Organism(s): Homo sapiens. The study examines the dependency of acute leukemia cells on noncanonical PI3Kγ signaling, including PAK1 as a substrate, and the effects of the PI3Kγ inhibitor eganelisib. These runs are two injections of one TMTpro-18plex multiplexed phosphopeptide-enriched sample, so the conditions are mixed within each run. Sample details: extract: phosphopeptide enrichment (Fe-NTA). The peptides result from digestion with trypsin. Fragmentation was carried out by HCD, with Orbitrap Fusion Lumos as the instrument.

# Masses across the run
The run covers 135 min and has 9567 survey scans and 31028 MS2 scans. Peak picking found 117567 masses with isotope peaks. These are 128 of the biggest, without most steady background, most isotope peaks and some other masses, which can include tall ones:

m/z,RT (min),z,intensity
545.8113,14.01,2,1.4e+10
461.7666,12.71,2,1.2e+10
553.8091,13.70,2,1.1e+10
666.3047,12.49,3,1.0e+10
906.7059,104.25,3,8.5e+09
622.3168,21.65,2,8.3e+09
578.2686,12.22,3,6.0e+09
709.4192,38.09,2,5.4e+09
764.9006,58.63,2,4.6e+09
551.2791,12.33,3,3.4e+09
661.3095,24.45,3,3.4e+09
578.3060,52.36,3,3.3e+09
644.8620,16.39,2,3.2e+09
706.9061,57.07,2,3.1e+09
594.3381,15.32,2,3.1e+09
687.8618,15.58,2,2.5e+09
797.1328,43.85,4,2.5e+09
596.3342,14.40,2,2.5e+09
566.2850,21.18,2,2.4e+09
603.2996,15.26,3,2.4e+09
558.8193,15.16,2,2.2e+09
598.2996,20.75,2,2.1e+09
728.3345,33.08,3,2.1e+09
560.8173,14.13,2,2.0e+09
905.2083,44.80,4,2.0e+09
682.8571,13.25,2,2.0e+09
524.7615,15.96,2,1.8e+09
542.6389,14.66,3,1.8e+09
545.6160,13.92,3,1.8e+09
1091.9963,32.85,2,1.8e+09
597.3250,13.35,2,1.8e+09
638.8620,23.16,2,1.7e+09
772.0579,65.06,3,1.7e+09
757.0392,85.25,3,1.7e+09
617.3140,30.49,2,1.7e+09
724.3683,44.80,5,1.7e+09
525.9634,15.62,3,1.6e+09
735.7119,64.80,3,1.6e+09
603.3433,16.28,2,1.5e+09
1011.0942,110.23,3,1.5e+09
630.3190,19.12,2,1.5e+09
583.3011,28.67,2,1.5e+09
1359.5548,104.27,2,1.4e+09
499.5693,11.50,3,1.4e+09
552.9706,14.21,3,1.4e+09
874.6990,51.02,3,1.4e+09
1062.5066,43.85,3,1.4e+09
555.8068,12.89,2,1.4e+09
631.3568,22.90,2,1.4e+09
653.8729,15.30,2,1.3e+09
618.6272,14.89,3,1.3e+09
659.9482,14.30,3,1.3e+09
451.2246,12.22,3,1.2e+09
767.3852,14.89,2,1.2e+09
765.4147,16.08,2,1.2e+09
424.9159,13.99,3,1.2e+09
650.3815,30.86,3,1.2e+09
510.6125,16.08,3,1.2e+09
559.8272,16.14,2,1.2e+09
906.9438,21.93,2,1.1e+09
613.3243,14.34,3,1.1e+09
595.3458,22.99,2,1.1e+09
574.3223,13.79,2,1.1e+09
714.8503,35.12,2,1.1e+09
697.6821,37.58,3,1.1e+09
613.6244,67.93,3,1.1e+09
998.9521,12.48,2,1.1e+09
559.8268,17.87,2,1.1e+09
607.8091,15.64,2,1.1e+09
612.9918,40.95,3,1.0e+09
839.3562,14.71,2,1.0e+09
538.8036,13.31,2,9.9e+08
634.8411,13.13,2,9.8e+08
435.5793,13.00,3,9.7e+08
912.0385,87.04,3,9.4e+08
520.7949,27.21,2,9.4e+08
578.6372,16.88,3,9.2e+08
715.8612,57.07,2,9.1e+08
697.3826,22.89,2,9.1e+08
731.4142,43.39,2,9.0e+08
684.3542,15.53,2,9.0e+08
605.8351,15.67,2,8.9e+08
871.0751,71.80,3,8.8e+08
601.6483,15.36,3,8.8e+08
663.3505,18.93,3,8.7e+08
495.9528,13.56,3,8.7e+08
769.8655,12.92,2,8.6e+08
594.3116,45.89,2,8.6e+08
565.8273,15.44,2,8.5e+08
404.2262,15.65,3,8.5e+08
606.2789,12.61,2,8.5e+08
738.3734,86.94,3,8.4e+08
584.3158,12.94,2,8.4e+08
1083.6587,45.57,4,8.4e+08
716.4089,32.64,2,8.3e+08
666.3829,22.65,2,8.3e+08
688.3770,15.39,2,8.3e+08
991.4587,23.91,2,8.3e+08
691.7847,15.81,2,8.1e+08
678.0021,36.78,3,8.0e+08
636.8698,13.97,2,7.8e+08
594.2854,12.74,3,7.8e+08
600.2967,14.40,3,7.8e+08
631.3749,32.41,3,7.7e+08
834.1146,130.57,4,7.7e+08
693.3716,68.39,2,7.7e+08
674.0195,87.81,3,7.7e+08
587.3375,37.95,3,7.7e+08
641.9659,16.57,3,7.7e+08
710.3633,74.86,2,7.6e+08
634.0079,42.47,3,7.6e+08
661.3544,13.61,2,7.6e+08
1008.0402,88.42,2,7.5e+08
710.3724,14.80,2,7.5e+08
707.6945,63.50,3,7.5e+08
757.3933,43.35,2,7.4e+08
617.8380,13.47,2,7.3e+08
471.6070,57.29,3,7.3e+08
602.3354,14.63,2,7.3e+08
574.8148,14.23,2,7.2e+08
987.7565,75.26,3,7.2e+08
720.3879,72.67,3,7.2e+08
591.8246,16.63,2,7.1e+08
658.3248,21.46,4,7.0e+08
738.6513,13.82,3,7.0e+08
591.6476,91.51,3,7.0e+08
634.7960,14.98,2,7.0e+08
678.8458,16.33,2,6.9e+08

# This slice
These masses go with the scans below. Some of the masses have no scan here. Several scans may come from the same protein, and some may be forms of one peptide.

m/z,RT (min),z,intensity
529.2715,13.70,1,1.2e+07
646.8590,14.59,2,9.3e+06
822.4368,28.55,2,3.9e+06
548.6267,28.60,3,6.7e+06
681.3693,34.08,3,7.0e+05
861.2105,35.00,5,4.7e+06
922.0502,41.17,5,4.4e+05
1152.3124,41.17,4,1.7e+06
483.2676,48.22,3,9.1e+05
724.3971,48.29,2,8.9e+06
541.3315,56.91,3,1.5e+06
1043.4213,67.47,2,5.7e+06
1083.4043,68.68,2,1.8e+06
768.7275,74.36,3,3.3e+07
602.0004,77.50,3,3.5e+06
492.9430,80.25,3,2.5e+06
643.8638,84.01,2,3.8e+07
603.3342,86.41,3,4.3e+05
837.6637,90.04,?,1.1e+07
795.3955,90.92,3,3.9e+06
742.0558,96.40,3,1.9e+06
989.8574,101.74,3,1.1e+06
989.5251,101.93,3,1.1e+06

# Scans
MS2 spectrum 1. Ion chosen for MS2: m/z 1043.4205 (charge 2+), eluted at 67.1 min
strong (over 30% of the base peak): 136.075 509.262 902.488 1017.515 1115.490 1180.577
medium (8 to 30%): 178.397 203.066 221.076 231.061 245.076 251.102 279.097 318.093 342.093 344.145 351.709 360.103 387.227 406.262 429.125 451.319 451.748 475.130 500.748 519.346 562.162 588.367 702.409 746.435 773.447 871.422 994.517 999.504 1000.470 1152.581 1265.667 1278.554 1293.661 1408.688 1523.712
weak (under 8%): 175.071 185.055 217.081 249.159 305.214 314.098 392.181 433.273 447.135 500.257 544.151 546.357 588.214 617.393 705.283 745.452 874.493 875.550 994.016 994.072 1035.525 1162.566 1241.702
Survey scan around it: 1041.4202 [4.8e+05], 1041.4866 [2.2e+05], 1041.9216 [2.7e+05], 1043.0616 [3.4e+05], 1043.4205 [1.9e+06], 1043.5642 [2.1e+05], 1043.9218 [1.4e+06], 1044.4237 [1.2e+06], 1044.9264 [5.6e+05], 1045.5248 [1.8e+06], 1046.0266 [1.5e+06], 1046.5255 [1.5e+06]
Fragment ions: [(1017.515, "b7-98"), (1180.577, "b8-98"), (1115.490, "b7"), (902.488, "b6-98"), (136.075, "Imm-Y"), (360.103, "internal-DDE"), (773.447, "b5-98"), (203.066, "y2-18"), (702.409, "b4-98"), (245.076, "internal-ED"), (1293.661, "b9-98"), (231.061, "internal-DD"), (406.262, "b1"), (1408.688, "b10-98"), (519.346, "b2"), (1000.470, "b6"), (475.130, "internal-DDED"), (318.093, "y3-18"), (1278.554, "b8"), (344.145, "internal-LDD"), (588.367, "b3-98"), (221.076, "y2"), (251.102, "internal-DY-28"), (279.097, "internal-DY"), (562.162, "y5-18"), (342.093, "internal-DDE-18"), (871.422, "b5"), (1523.712, "b11-98"), (447.135, "y4-18"), (217.081, "internal-ED-28"), (392.181, "internal-DYL"), (305.214, "cleaved tag")]
Peptide: (tmtpro)-TLS(ph)NAEDYLDDEDSD
Est. probability: 0.99
Source protein: Osteoclast-stimulating factor 1 (OSTF1, Q92882)

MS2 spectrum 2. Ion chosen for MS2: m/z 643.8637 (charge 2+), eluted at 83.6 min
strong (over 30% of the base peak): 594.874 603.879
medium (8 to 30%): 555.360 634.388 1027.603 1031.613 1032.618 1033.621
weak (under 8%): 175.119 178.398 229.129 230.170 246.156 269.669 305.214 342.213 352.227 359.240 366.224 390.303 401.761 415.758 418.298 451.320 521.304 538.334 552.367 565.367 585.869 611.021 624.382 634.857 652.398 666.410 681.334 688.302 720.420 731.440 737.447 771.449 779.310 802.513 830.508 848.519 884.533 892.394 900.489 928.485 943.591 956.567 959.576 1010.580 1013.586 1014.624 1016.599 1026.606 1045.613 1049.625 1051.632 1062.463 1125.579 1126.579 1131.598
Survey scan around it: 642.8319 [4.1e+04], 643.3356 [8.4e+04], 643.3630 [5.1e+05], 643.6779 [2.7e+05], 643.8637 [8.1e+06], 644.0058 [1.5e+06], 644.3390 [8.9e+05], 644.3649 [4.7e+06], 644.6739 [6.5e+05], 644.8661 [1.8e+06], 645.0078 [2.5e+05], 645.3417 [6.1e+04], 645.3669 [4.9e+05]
Fragment ions: [(594.874, "parent-98^2+"), (555.360, "y5"), (634.388, "b3-98"), (175.119, "y1"), (418.298, "b1"), (830.508, "b5-98"), (246.156, "y2"), (771.449, "y7-98"), (359.240, "y3"), (943.591, "b6-98"), (565.367, "b2"), (390.303, "a1"), (305.214, "cleaved tag"), (928.485, "b5"), (1014.624, "b7-98"), (229.129, "y2-17"), (269.669, "y5-17^2+"), (342.213, "y3-17"), (624.382, "y6-98"), (634.857, "parent-18^2+"), (731.440, "b4-98"), (538.334, "y5-17"), (900.489, "a5")]
Peptide: (tmtpro)-LFS(ph)PVIAR
Est. probability: 0.99
Source protein: DENN domain-containing protein 4C (DENND4C, Q5VZ89)

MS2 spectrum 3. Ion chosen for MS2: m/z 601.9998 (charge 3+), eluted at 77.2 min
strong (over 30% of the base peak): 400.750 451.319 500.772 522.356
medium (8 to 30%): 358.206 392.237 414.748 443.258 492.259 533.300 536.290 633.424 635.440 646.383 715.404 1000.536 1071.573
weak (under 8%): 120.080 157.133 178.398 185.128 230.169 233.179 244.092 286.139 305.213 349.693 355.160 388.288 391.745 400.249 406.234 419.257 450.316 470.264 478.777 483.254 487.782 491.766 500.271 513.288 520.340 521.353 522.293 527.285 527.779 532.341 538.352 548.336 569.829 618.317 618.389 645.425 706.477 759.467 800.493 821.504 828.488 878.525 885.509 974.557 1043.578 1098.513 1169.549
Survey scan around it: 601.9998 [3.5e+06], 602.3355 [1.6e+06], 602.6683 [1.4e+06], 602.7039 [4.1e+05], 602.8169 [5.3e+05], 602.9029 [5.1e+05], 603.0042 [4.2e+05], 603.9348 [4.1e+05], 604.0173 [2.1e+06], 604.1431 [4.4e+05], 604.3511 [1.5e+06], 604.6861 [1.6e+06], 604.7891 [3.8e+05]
Fragment ions: [(522.356, "y2"), (451.319, "y1"), (635.440, "y3"), (715.404, "b4-98"), (1071.573, "b8-98"), (533.300, "b2"), (1000.536, "b7-98"), (646.383, "b3"), (706.477, "y4"), (828.488, "b5-98"), (878.525, "y6"), (419.257, "b1"), (157.133, "internal-AL-28"), (1169.549, "b8"), (305.213, "cleaved tag"), (1098.513, "b7"), (821.504, "y5"), (885.509, "b6-98"), (185.128, "internal-AL"), (286.139, "internal-LGD"), (618.389, "a3"), (244.092, "internal-GDA")]
Peptide: (tmtpro)-NNLS(ph)LGDALAK(tmtpro)
Est. probability: 0.99
Source protein: Patatin-like phospholipase domain-containing protein 2 (PNPLA2, Q96AD5)

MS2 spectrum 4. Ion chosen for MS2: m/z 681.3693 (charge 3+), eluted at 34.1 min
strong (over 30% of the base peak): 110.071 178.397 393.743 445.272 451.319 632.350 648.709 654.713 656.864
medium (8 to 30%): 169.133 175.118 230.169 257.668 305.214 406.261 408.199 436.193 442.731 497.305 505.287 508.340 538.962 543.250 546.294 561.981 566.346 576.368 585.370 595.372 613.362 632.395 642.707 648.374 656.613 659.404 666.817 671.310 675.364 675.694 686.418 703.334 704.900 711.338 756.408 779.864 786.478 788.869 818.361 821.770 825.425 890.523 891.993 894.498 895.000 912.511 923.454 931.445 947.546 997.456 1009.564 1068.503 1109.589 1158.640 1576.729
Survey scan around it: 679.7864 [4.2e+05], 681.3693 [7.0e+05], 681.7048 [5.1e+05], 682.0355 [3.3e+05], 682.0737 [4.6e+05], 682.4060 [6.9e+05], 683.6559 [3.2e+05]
Fragment ions: [(648.709, "parent-98^3+"), (451.319, "y1"), (393.743, "b4-98^2+"), (675.694, "parent-17^3+"), (442.731, "b4^2+"), (786.478, "b4-98"), (1158.640, "y8"), (305.214, "cleaved tag"), (675.364, "parent-18^3+"), (947.546, "y6"), (566.346, "y2"), (890.523, "y5"), (686.418, "b3-17")]
Peptide: (tmtpro)-LERT(ph)PNGPNIDK(tmtpro)
Est. probability: 0.90
Source protein: Heat shock protein 105 kDa (HSPH1, Q92598)

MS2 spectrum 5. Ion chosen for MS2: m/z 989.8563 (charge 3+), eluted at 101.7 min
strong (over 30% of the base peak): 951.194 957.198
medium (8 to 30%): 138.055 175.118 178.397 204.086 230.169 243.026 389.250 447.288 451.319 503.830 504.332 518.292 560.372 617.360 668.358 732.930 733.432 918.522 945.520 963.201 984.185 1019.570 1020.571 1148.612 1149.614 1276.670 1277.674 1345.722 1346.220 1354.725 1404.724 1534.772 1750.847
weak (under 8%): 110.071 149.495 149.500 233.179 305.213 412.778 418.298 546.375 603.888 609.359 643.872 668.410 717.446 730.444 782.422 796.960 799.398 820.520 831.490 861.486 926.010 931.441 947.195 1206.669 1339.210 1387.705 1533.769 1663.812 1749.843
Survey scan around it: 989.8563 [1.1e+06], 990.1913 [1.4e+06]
Fragment ions: [(1020.571, "y9 M+1"), (1149.614, "y10 M+1"), (1148.612, "y10"), (1019.570, "y9"), (1277.674, "y11 M+1"), (1276.670, "y11"), (1750.847, "y15 M+1"), (447.288, "b3-98^2+"), (175.118, "y1"), (1404.724, "y12"), (918.522, "y8"), (518.292, "y4"), (389.250, "y3"), (733.432, "b8-98^2+ M+1"), (1534.772, "y13 M+1"), (617.360, "y5"), (504.332, "b4-98^2+ M+1"), (732.930, "b8-98^2+"), (560.372, "b5-98^2+"), (503.830, "b4-98^2+"), (1749.843, "y15"), (1533.769, "y13"), (831.490, "y7"), (730.444, "y6"), (305.213, "cleaved tag"), (1387.705, "y12-17"), (796.960, "b9-98^2+"), (609.359, "b5^2+"), (412.778, "b2^2+"), (668.410, "b7-98^2+"), (603.888, "b6-98^2+"), (643.872, "b6-18^2+")]
Peptide: (tmtpro)-K(tmtpro)SS(ph)LLSEEQQETSTLVETIR picked at isotope +1
Est. probability: 0.85
Next best: (tmtpro)-K(tmtpro)S(ph)SLLSEEQQETSTLVETIR picked at isotope +1 (confidence 0.10)
The peaks do not settle the modification site.
Source protein: DENN domain-containing protein 4C (DENND4C, Q5VZ89)

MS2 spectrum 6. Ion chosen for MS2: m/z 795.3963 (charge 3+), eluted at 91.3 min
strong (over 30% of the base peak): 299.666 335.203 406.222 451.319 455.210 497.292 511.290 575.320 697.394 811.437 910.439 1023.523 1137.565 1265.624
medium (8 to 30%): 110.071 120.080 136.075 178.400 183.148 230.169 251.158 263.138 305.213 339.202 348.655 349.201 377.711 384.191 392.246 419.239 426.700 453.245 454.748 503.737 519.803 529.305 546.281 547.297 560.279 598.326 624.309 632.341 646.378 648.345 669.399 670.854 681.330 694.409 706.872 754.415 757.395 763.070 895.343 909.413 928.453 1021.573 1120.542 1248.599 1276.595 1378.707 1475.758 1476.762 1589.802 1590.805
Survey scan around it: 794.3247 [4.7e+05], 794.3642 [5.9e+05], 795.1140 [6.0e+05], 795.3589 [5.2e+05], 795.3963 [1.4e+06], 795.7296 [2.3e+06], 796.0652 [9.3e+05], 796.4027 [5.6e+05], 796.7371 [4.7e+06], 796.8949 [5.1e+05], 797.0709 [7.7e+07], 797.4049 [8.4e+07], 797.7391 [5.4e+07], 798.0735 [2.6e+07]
Fragment ions: [(910.439, "y7"), (1137.565, "y9"), (406.222, "b6-98^2+"), (1023.523, "y8"), (811.437, "b6-98"), (455.210, "b6^2+"), (1265.624, "y10"), (299.666, "b3-98^2+"), (575.320, "b9-98^2+"), (697.394, "b4-98"), (511.290, "b2-18"), (1248.599, "y10-17"), (598.326, "b3-98"), (632.341, "b10-98^2+"), (263.138, "y2"), (348.655, "b3^2+"), (648.345, "y5"), (529.305, "b2"), (349.201, "b4-98^2+"), (909.413, "b6"), (454.748, "b7-98^2+"), (754.415, "b5-98"), (426.700, "b5^2+"), (503.737, "b7^2+"), (1120.542, "y9-17"), (1590.805, "y14 M+1"), (339.202, "internal-PLQ"), (560.279, "b8^2+"), (377.711, "b5-98^2+"), (1021.573, "b8-98"), (392.246, "b1"), (681.330, "b10^2+"), (120.080, "Imm-F"), (1378.707, "y11"), (305.213, "cleaved tag"), (1589.802, "y14"), (419.239, "y3"), (1476.762, "y12 M+1"), (624.309, "b9^2+"), (1475.758, "y12"), (547.297, "y4"), (110.071, "Imm-H"), (453.245, "internal-PLQN")]
Peptide: (tmtpro)-SHS(ph)VGGPLQNIDFTQRPF
Est. probability: 0.95
Source protein: DENN domain-containing protein 4C (DENND4C, Q5VZ89)

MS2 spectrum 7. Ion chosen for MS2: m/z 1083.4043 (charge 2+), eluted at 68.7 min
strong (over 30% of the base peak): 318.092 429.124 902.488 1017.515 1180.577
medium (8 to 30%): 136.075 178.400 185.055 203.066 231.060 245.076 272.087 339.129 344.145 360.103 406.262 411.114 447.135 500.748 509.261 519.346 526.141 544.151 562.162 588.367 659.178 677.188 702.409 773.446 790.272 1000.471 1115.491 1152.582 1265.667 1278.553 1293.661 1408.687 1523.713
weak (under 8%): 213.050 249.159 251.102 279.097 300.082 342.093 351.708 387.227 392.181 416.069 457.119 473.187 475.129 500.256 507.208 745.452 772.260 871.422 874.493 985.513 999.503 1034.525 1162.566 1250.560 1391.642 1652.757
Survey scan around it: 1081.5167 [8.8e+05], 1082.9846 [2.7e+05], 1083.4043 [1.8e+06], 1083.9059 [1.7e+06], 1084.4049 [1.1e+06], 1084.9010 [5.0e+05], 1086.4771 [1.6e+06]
Against scan 1, this peptide measures about 79.97 Da heavier. The peaks in common include scan 1's b1, b2, b5, b6, b7 and b8.
Fragment ions: [(1017.515, "b7-98"), (318.092, "y3-98"), (1180.577, "b8-98"), (902.488, "b6-98"), (1115.491, "b7"), (1293.661, "b9-98"), (231.060, "internal-DD"), (702.409, "b4-98"), (406.262, "b1"), (677.188, "y6-98"), (203.066, "y2-98"), (773.446, "b5-98"), (1408.687, "b10-98"), (136.075, "Imm-Y"), (588.367, "b3-98"), (562.162, "y5-98"), (1523.713, "b11-98"), (245.076, "internal-ED"), (519.346, "b2"), (1000.471, "b6"), (1278.553, "b8"), (360.103, "internal-DDE"), (790.272, "y7-98"), (344.145, "internal-LDD"), (447.135, "y4-98"), (871.422, "b5"), (251.102, "internal-DY-28"), (416.069, "y3"), (1391.642, "b9"), (342.093, "internal-DDE-18"), (1652.757, "b12-98"), (475.129, "internal-DDED"), (507.208, "internal-DYLD"), (279.097, "internal-DY"), (473.187, "internal-LDDE"), (1250.560, "a8"), (392.181, "internal-DYL")]
Peptide: (tmtpro)-TLS(ph)NAEDYLDDEDS(ph)D
Est. probability: 0.99
Source protein: Osteoclast-stimulating factor 1 (OSTF1, Q92882)

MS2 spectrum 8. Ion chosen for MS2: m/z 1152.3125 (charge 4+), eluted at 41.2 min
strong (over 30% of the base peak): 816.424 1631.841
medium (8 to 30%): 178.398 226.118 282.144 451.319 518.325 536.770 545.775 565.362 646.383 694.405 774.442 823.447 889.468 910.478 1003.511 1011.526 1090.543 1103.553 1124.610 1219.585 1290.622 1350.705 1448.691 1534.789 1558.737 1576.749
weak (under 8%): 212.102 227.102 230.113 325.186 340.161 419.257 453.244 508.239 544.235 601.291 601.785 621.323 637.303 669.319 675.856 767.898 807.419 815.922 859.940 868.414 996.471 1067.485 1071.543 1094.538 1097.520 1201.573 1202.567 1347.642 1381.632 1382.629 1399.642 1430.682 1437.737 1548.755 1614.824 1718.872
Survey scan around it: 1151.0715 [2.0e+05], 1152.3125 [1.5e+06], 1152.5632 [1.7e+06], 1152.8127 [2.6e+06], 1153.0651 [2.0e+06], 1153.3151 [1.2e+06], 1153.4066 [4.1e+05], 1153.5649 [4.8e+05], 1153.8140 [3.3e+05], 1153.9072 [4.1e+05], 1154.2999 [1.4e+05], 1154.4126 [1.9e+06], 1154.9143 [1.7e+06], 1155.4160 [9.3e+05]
Fragment ions: [(816.424, "y12^2+"), (1631.841, "y12"), (1576.749, "b12"), (1350.705, "y9"), (1219.585, "b8"), (646.383, "b3"), (910.478, "y5"), (1290.622, "b9"), (889.468, "b5"), (774.442, "b4"), (1011.526, "y6"), (1003.511, "b6"), (518.325, "b2"), (565.362, "y2"), (694.405, "y3"), (1534.789, "y11"), (451.319, "y1"), (1448.691, "b11"), (1090.543, "b7"), (226.118, "internal-QP"), (282.144, "internal-SPP"), (823.447, "y4"), (1558.737, "b12-18"), (1124.610, "y7"), (675.856, "y9^2+"), (859.940, "y13^2+"), (419.257, "b1"), (325.186, "internal-PQV"), (1718.872, "y13"), (453.244, "internal-QPQV"), (1347.642, "b10"), (807.419, "y12-18^2+"), (669.319, "internal-PQVQTD"), (1437.737, "y10"), (767.898, "y11^2+"), (1430.682, "b11-18"), (1202.567, "b8-17"), (621.323, "internal-PPSPEL"), (230.113, "internal-TQ"), (1201.573, "b8-18"), (1614.824, "y12-17"), (227.102, "internal-PE"), (508.239, "internal-PPSPE"), (212.102, "internal-TQ-18"), (1548.755, "a12")]
Peptide: (tmtpro)-NVQQDNSEAGTQPQVQTDAQQTSQSPPSPELTSEENK(tmtpro)
Est. probability: 0.99
Source protein: Heat shock protein 105 kDa (HSPH1, Q92598)

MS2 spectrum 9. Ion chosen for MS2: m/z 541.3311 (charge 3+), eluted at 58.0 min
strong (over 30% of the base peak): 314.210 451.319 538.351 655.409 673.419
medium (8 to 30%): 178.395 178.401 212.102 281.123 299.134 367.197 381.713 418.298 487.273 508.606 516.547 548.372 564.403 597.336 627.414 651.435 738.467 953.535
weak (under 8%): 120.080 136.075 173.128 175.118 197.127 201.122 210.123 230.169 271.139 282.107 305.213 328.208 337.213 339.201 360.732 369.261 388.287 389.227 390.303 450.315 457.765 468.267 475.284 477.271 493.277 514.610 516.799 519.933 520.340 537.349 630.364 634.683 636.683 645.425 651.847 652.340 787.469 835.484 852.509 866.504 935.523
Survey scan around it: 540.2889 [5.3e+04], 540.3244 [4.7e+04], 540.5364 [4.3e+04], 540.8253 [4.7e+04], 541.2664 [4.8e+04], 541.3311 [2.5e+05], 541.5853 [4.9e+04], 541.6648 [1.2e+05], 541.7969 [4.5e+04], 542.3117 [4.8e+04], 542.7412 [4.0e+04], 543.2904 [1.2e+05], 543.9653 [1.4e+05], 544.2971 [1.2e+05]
Fragment ions: [(538.351, "y2"), (655.409, "b4-18"), (451.319, "y1"), (673.419, "b4"), (418.298, "b1"), (212.102, "internal-PN"), (281.123, "internal-PNS-18"), (651.435, "y3"), (299.134, "internal-PNS"), (738.467, "y4"), (953.535, "b7-18"), (852.509, "y5"), (645.425, "a4"), (173.128, "internal-SL-28"), (305.213, "cleaved tag"), (475.284, "y6^2+"), (197.127, "internal-VP"), (866.504, "b6-18"), (201.122, "internal-SL"), (390.303, "a1"), (520.340, "y2-18"), (835.484, "y5-17"), (360.732, "y4-18^2+")]
Peptide: (tmtpro)-IS(-h2o)SVPNSLSK(tmtpro)
Est. probability: 0.45
Next best: (tmtpro)-ISS(-h2o)VPNSLSK(tmtpro) (confidence 0.45)
The peaks do not settle the modification site.
Source protein: DENN domain-containing protein 4C (DENND4C, Q5VZ89)

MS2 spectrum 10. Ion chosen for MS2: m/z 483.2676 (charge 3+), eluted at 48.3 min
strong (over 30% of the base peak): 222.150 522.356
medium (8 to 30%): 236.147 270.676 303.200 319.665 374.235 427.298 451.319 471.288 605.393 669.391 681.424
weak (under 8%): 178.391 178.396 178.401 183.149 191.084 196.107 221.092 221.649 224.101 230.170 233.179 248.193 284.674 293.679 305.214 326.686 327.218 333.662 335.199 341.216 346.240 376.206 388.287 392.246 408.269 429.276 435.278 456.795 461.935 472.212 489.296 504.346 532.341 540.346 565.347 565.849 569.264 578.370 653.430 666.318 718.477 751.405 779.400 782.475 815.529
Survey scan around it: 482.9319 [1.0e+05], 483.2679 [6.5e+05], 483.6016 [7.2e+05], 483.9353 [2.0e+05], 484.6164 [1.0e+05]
Fragment ions: [(522.356, "y2"), (451.319, "y1"), (605.393, "y3-64"), (471.288, "b2-98"), (681.424, "b4-98"), (669.391, "y3"), (303.200, "y3-64^2+"), (305.214, "cleaved tag"), (472.212, "b1"), (718.477, "y4-64"), (779.400, "b4"), (569.264, "b2"), (335.199, "y3^2+"), (782.475, "y4"), (815.529, "y5-64"), (666.318, "b3"), (461.935, "parent-64^3+"), (504.346, "y2-18"), (751.405, "a4"), (326.686, "y3-17^2+")]
Peptide: (tmtpro)-S(ph)PPLM(ox)AK(tmtpro)
Est. probability: 0.99
Source protein: DENN domain-containing protein 4C (DENND4C, Q5VZ89)

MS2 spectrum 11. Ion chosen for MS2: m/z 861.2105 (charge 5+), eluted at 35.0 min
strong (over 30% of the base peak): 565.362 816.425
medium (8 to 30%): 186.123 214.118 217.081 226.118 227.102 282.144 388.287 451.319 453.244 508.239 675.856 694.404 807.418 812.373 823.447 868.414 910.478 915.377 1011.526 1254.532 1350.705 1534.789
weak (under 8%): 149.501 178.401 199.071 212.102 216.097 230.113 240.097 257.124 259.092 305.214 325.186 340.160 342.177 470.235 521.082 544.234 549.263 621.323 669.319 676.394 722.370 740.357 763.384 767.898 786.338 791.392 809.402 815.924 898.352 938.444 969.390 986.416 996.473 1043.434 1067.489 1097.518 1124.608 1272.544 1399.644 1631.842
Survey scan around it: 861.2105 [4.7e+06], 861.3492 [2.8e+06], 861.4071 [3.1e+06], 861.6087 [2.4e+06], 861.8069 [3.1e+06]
Compared with scan 8, the neutral mass is about 304.20 Da lighter. Recurring here: that scan's y6, y7, y9, y9^2+, y11, y11^2+, y12 and y12^2+. Shifted by that mass: scan 8's b2 to 214.118, b3 to 342.177, b4 to 470.235, b7 to 786.338, b8 to 915.377.
Fragment ions: [(816.425, "y12^2+"), (565.362, "y2"), (451.319, "y1"), (694.404, "y3"), (910.478, "y5"), (186.123, "a2"), (226.118, "internal-QP"), (1011.526, "y6"), (1350.705, "y9"), (823.447, "y4"), (282.144, "internal-SPP"), (807.418, "y12-18^2+"), (675.856, "y9^2+"), (453.244, "internal-QPQV"), (508.239, "internal-PPSPE"), (1534.789, "y11"), (1254.532, "b12-18"), (217.081, "internal-SE"), (227.102, "internal-PE"), (915.377, "b8"), (214.118, "b2"), (669.319, "internal-PQVQTD"), (342.177, "b3"), (230.113, "internal-TQ"), (767.898, "y11^2+"), (325.186, "internal-PQV"), (1272.544, "b12"), (212.102, "internal-TQ-18"), (305.214, "cleaved tag"), (898.352, "b8-17"), (621.323, "internal-PPSPEL"), (986.416, "b9"), (786.338, "b7"), (969.390, "b9-17"), (257.124, "internal-QQ"), (470.235, "b4"), (676.394, "y3-18"), (216.097, "internal-SQ"), (1124.608, "y7"), (1043.434, "b10"), (199.071, "internal-SE-18"), (259.092, "internal-EE"), (1631.842, "y12")]
Peptide: NVQQDNSEAGTQPQVQTDAQQTSQSPPSPELTSEENK(tmtpro)
Est. probability: 0.99
Source protein: Heat shock protein 105 kDa (HSPH1, Q92598)

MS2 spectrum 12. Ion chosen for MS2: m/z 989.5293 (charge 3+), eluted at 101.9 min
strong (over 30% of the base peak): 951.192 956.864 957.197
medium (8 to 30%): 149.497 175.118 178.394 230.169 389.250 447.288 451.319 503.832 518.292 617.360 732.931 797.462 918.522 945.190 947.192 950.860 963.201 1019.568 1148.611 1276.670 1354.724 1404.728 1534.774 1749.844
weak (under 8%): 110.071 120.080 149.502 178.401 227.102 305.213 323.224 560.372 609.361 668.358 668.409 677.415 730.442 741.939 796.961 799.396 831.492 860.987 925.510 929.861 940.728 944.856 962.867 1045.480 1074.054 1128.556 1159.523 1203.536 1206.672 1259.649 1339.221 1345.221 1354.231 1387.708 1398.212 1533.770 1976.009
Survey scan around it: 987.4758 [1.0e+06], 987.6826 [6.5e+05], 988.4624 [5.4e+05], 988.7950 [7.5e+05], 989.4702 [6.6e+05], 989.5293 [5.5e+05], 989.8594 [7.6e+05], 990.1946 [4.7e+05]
Fragment ions: [(957.197, "parent-98^3+ M+1"), (956.864, "parent-98^3+"), (1019.568, "y9"), (1148.611, "y10"), (1276.670, "y11"), (732.931, "b8-98^2+"), (1404.728, "y12"), (918.522, "y8"), (175.118, "y1"), (447.288, "b3-98^2+"), (1749.844, "y15"), (1534.774, "y13 M+1"), (389.250, "y3"), (617.360, "y5"), (518.292, "y4"), (797.462, "b9-98^2+ M+1"), (503.832, "b4-98^2+"), (560.372, "b5-98^2+"), (668.409, "b7-98^2+"), (1387.708, "y12-17"), (609.361, "b5^2+"), (860.987, "b10-98^2+"), (925.510, "b11-98^2+"), (1533.770, "y13"), (831.492, "y7"), (305.213, "cleaved tag"), (730.442, "y6"), (796.961, "b9-98^2+"), (1259.649, "y11-17"), (1976.009, "y17")]
Peptide: (tmtpro)-K(tmtpro)SS(ph)LLSEEQQETSTLVETIR
Est. probability: 0.55
Next best: (tmtpro)-K(tmtpro)S(ph)SLLSEEQQETSTLVETIR (confidence 0.35)
The peaks do not settle the modification site.
Source protein: DENN domain-containing protein 4C (DENND4C, Q5VZ89)

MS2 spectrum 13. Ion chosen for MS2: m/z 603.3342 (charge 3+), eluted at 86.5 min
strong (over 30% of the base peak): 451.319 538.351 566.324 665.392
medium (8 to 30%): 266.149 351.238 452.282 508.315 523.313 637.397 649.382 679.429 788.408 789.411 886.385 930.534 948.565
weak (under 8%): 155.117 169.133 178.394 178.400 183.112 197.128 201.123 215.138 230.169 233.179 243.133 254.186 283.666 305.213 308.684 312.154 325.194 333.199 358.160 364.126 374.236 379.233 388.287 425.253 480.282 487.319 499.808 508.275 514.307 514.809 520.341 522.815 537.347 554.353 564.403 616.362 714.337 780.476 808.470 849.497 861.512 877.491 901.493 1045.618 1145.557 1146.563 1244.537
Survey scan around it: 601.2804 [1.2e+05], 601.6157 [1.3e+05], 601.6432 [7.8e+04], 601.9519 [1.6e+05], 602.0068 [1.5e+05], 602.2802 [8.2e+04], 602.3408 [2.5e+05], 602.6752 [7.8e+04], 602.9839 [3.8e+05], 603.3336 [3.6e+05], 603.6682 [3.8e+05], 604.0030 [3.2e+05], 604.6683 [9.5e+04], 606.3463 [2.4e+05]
Fragment ions: [(665.392, "b3"), (566.324, "b2"), (538.351, "y2"), (451.319, "y1"), (523.313, "y7-98^2+"), (637.397, "a3"), (930.534, "b6-98"), (452.282, "b1"), (649.382, "y3-18"), (948.565, "y6-98"), (849.497, "y5-98"), (305.213, "cleaved tag"), (1045.618, "y7-98"), (169.133, "internal-VP-28"), (197.128, "internal-VP"), (861.512, "b5"), (364.126, "internal-PVS(ph)"), (780.476, "y4"), (425.253, "y5-98^2+"), (243.133, "internal-LE"), (325.194, "y3-18^2+"), (520.341, "y2-18"), (215.138, "internal-LE-28")]
Peptide: (tmtpro)-FNVPVS(ph)LESK(tmtpro)
Est. probability: 0.99
Source protein: SAP domain-containing ribonucleoprotein (SARNP, P82979)

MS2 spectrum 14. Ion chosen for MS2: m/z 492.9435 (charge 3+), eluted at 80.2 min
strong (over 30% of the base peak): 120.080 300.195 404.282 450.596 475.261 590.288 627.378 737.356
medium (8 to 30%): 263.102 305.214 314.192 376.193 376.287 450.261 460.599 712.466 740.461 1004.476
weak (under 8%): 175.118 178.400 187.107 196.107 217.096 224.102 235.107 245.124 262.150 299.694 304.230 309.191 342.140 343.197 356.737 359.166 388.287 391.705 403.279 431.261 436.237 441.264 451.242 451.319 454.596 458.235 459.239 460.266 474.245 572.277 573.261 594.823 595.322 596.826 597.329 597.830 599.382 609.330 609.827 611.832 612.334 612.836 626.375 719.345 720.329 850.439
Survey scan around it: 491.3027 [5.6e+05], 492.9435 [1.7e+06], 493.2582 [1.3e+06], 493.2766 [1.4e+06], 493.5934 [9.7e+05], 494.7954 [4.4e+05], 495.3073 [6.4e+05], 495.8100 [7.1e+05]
Fragment ions: [(404.282, "b1"), (590.288, "y5"), (737.356, "y6"), (475.261, "y4"), (120.080, "Imm-F"), (627.378, "b4"), (740.461, "b5"), (376.287, "a1"), (376.193, "y3"), (712.466, "a5"), (305.214, "cleaved tag"), (263.102, "internal-FD"), (175.118, "y1"), (359.166, "y3-17"), (224.102, "internal-PS(-h2o)G"), (235.107, "internal-FD-28"), (850.439, "y7"), (262.150, "y2"), (245.124, "y2-17"), (573.261, "y5-17"), (599.382, "a4"), (572.277, "y5-18"), (719.345, "y6-18"), (720.329, "y6-17"), (458.235, "y4-17")]
Peptide: (tmtpro)-VPS(-h2o)GIFDVNSR
Est. probability: 0.85
Next best: something else (confidence 0.15)
Source protein: DENN domain-containing protein 4C (DENND4C, Q5VZ89)

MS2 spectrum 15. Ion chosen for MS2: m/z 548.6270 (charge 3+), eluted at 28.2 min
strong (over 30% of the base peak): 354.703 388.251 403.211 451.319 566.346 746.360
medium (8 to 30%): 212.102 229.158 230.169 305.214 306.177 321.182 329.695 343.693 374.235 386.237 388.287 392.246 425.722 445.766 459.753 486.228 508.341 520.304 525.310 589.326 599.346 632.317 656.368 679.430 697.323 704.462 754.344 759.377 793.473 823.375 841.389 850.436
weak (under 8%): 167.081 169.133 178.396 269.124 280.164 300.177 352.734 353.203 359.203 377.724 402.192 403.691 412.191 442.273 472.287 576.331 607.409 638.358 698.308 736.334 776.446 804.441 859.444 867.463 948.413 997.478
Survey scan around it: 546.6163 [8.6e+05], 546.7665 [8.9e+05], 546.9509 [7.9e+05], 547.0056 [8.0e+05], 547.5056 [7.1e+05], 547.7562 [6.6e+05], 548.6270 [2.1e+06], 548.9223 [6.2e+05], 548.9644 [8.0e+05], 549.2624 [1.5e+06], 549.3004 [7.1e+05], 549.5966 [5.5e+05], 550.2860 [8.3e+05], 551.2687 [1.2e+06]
Fragment ions: [(566.346, "y2"), (451.319, "y1"), (679.430, "y3"), (305.214, "cleaved tag"), (656.368, "b4-98"), (793.473, "y4"), (754.344, "b4"), (599.346, "b3-98"), (697.323, "b3"), (445.766, "y5^2+"), (486.228, "b1"), (948.413, "b6-17"), (776.446, "y4-17"), (736.334, "b4-18"), (867.463, "b6-98"), (269.124, "internal-PNG")]
Peptide: (tmtpro)-T(ph)PNGPNIDK(tmtpro)
Est. probability: 0.99
Source protein: Heat shock protein 105 kDa (HSPH1, Q92598)

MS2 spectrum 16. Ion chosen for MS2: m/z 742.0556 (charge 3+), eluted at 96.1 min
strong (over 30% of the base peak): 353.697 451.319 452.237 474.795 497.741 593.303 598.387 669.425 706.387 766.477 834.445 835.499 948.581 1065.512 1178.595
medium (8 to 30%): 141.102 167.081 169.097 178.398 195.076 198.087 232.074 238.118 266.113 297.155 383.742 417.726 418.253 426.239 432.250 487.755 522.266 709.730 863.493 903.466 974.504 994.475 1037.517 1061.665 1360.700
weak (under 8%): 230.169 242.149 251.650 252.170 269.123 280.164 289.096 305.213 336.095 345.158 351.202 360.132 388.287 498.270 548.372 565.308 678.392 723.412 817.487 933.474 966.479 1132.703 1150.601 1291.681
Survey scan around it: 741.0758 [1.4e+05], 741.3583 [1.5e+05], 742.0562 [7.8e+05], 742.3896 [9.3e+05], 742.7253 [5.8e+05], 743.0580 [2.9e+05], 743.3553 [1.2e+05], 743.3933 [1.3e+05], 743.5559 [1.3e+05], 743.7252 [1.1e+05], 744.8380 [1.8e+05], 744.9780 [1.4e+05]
Fragment ions: [(598.387, "y2"), (706.387, "b4"), (451.319, "y1"), (593.303, "b3"), (1065.512, "b7"), (766.477, "y4"), (834.445, "b5"), (948.581, "y6-98"), (669.425, "y3"), (1178.595, "b8"), (474.795, "y6-98^2+"), (835.499, "y5-98"), (994.475, "b6"), (383.742, "y4^2+"), (1360.700, "b10-98"), (522.266, "b2"), (418.253, "y5-98^2+"), (169.097, "internal-PA"), (1061.665, "y7-98"), (141.102, "internal-PA-28"), (1037.517, "a7"), (232.074, "internal-C(cam)A"), (1150.601, "a8"), (678.392, "a4"), (565.308, "a3"), (242.149, "internal-LQ"), (1132.703, "y8-98"), (966.479, "a6"), (336.095, "internal-S(ph)PA"), (305.213, "cleaved tag"), (289.096, "internal-QC(cam)"), (1291.681, "b9"), (345.158, "internal-C(cam)AL"), (360.132, "internal-QC(cam)A"), (933.474, "y5")]
Peptide: (tmtpro)-GC(cam)ALQC(cam)AILS(ph)PAFK(tmtpro)
Est. probability: 0.99
Source protein: Heat shock protein 105 kDa (HSPH1, Q92598) (or a close relative)

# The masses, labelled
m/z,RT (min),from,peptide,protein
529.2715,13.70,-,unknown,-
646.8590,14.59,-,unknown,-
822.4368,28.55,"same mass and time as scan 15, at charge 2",(tmtpro)-T(ph)PNGPNIDK(tmtpro),HSPH1
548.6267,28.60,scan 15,(tmtpro)-T(ph)PNGPNIDK(tmtpro),HSPH1
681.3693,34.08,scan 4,(tmtpro)-LERT(ph)PNGPNIDK(tmtpro),HSPH1
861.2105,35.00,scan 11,NVQQDNSEAGTQPQVQTDAQQTSQSPPSPELTSEENK(tmtpro),HSPH1
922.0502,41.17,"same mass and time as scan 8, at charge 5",(tmtpro)-NVQQDNSEAGTQPQVQTDAQQTSQSPPSPELTSEENK(tmtpro),HSPH1
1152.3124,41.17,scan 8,(tmtpro)-NVQQDNSEAGTQPQVQTDAQQTSQSPPSPELTSEENK(tmtpro),HSPH1
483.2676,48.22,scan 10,(tmtpro)-S(ph)PPLM(ox)AK(tmtpro),DENND4C
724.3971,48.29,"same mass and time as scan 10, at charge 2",(tmtpro)-S(ph)PPLM(ox)AK(tmtpro),DENND4C
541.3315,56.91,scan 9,(tmtpro)-IS(-h2o)SVPNSLSK(tmtpro) (site uncertain),DENND4C
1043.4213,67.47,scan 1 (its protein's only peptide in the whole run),(tmtpro)-TLS(ph)NAEDYLDDEDSD,OSTF1 (rests on one peptide)
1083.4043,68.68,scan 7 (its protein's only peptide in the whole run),(tmtpro)-TLS(ph)NAEDYLDDEDS(ph)D,OSTF1 (rests on one peptide)
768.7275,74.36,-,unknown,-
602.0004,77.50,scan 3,(tmtpro)-NNLS(ph)LGDALAK(tmtpro),PNPLA2
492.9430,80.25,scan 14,(tmtpro)-VPS(-h2o)GIFDVNSR,DENND4C
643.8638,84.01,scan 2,(tmtpro)-LFS(ph)PVIAR,DENND4C
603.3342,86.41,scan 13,(tmtpro)-FNVPVS(ph)LESK(tmtpro),SARNP
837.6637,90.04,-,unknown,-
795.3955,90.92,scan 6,(tmtpro)-SHS(ph)VGGPLQNIDFTQRPF,DENND4C
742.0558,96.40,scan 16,(tmtpro)-GC(cam)ALQC(cam)AILS(ph)PAFK(tmtpro),HSPH1 (or a close relative)
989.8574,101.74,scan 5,(tmtpro)-K(tmtpro)SS(ph)LLSEEQQETSTLVETIR picked at isotope +1 (site uncertain),DENND4C
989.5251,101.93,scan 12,(tmtpro)-K(tmtpro)SS(ph)LLSEEQQETSTLVETIR (site uncertain),DENND4C

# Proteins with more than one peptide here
- Scans 2, 5, 6, 9, 10, 12 and 14: 6 peptides of DENN domain-containing protein 4C (DENND4C, Q5VZ89). These scans cover residues 741-747, 987-997, 1223-1230, 1621-1630, 1638-1655 and 1797-1816 of its 1909 residues.
- Scans 4, 8, 11, 15 and 16: 4 peptides of Heat shock protein 105 kDa (HSPH1, Q92598). These scans cover residues 375-388, 530-566 and 812-823 of its 858 residues. 1 of the peptides could also come from a close relative.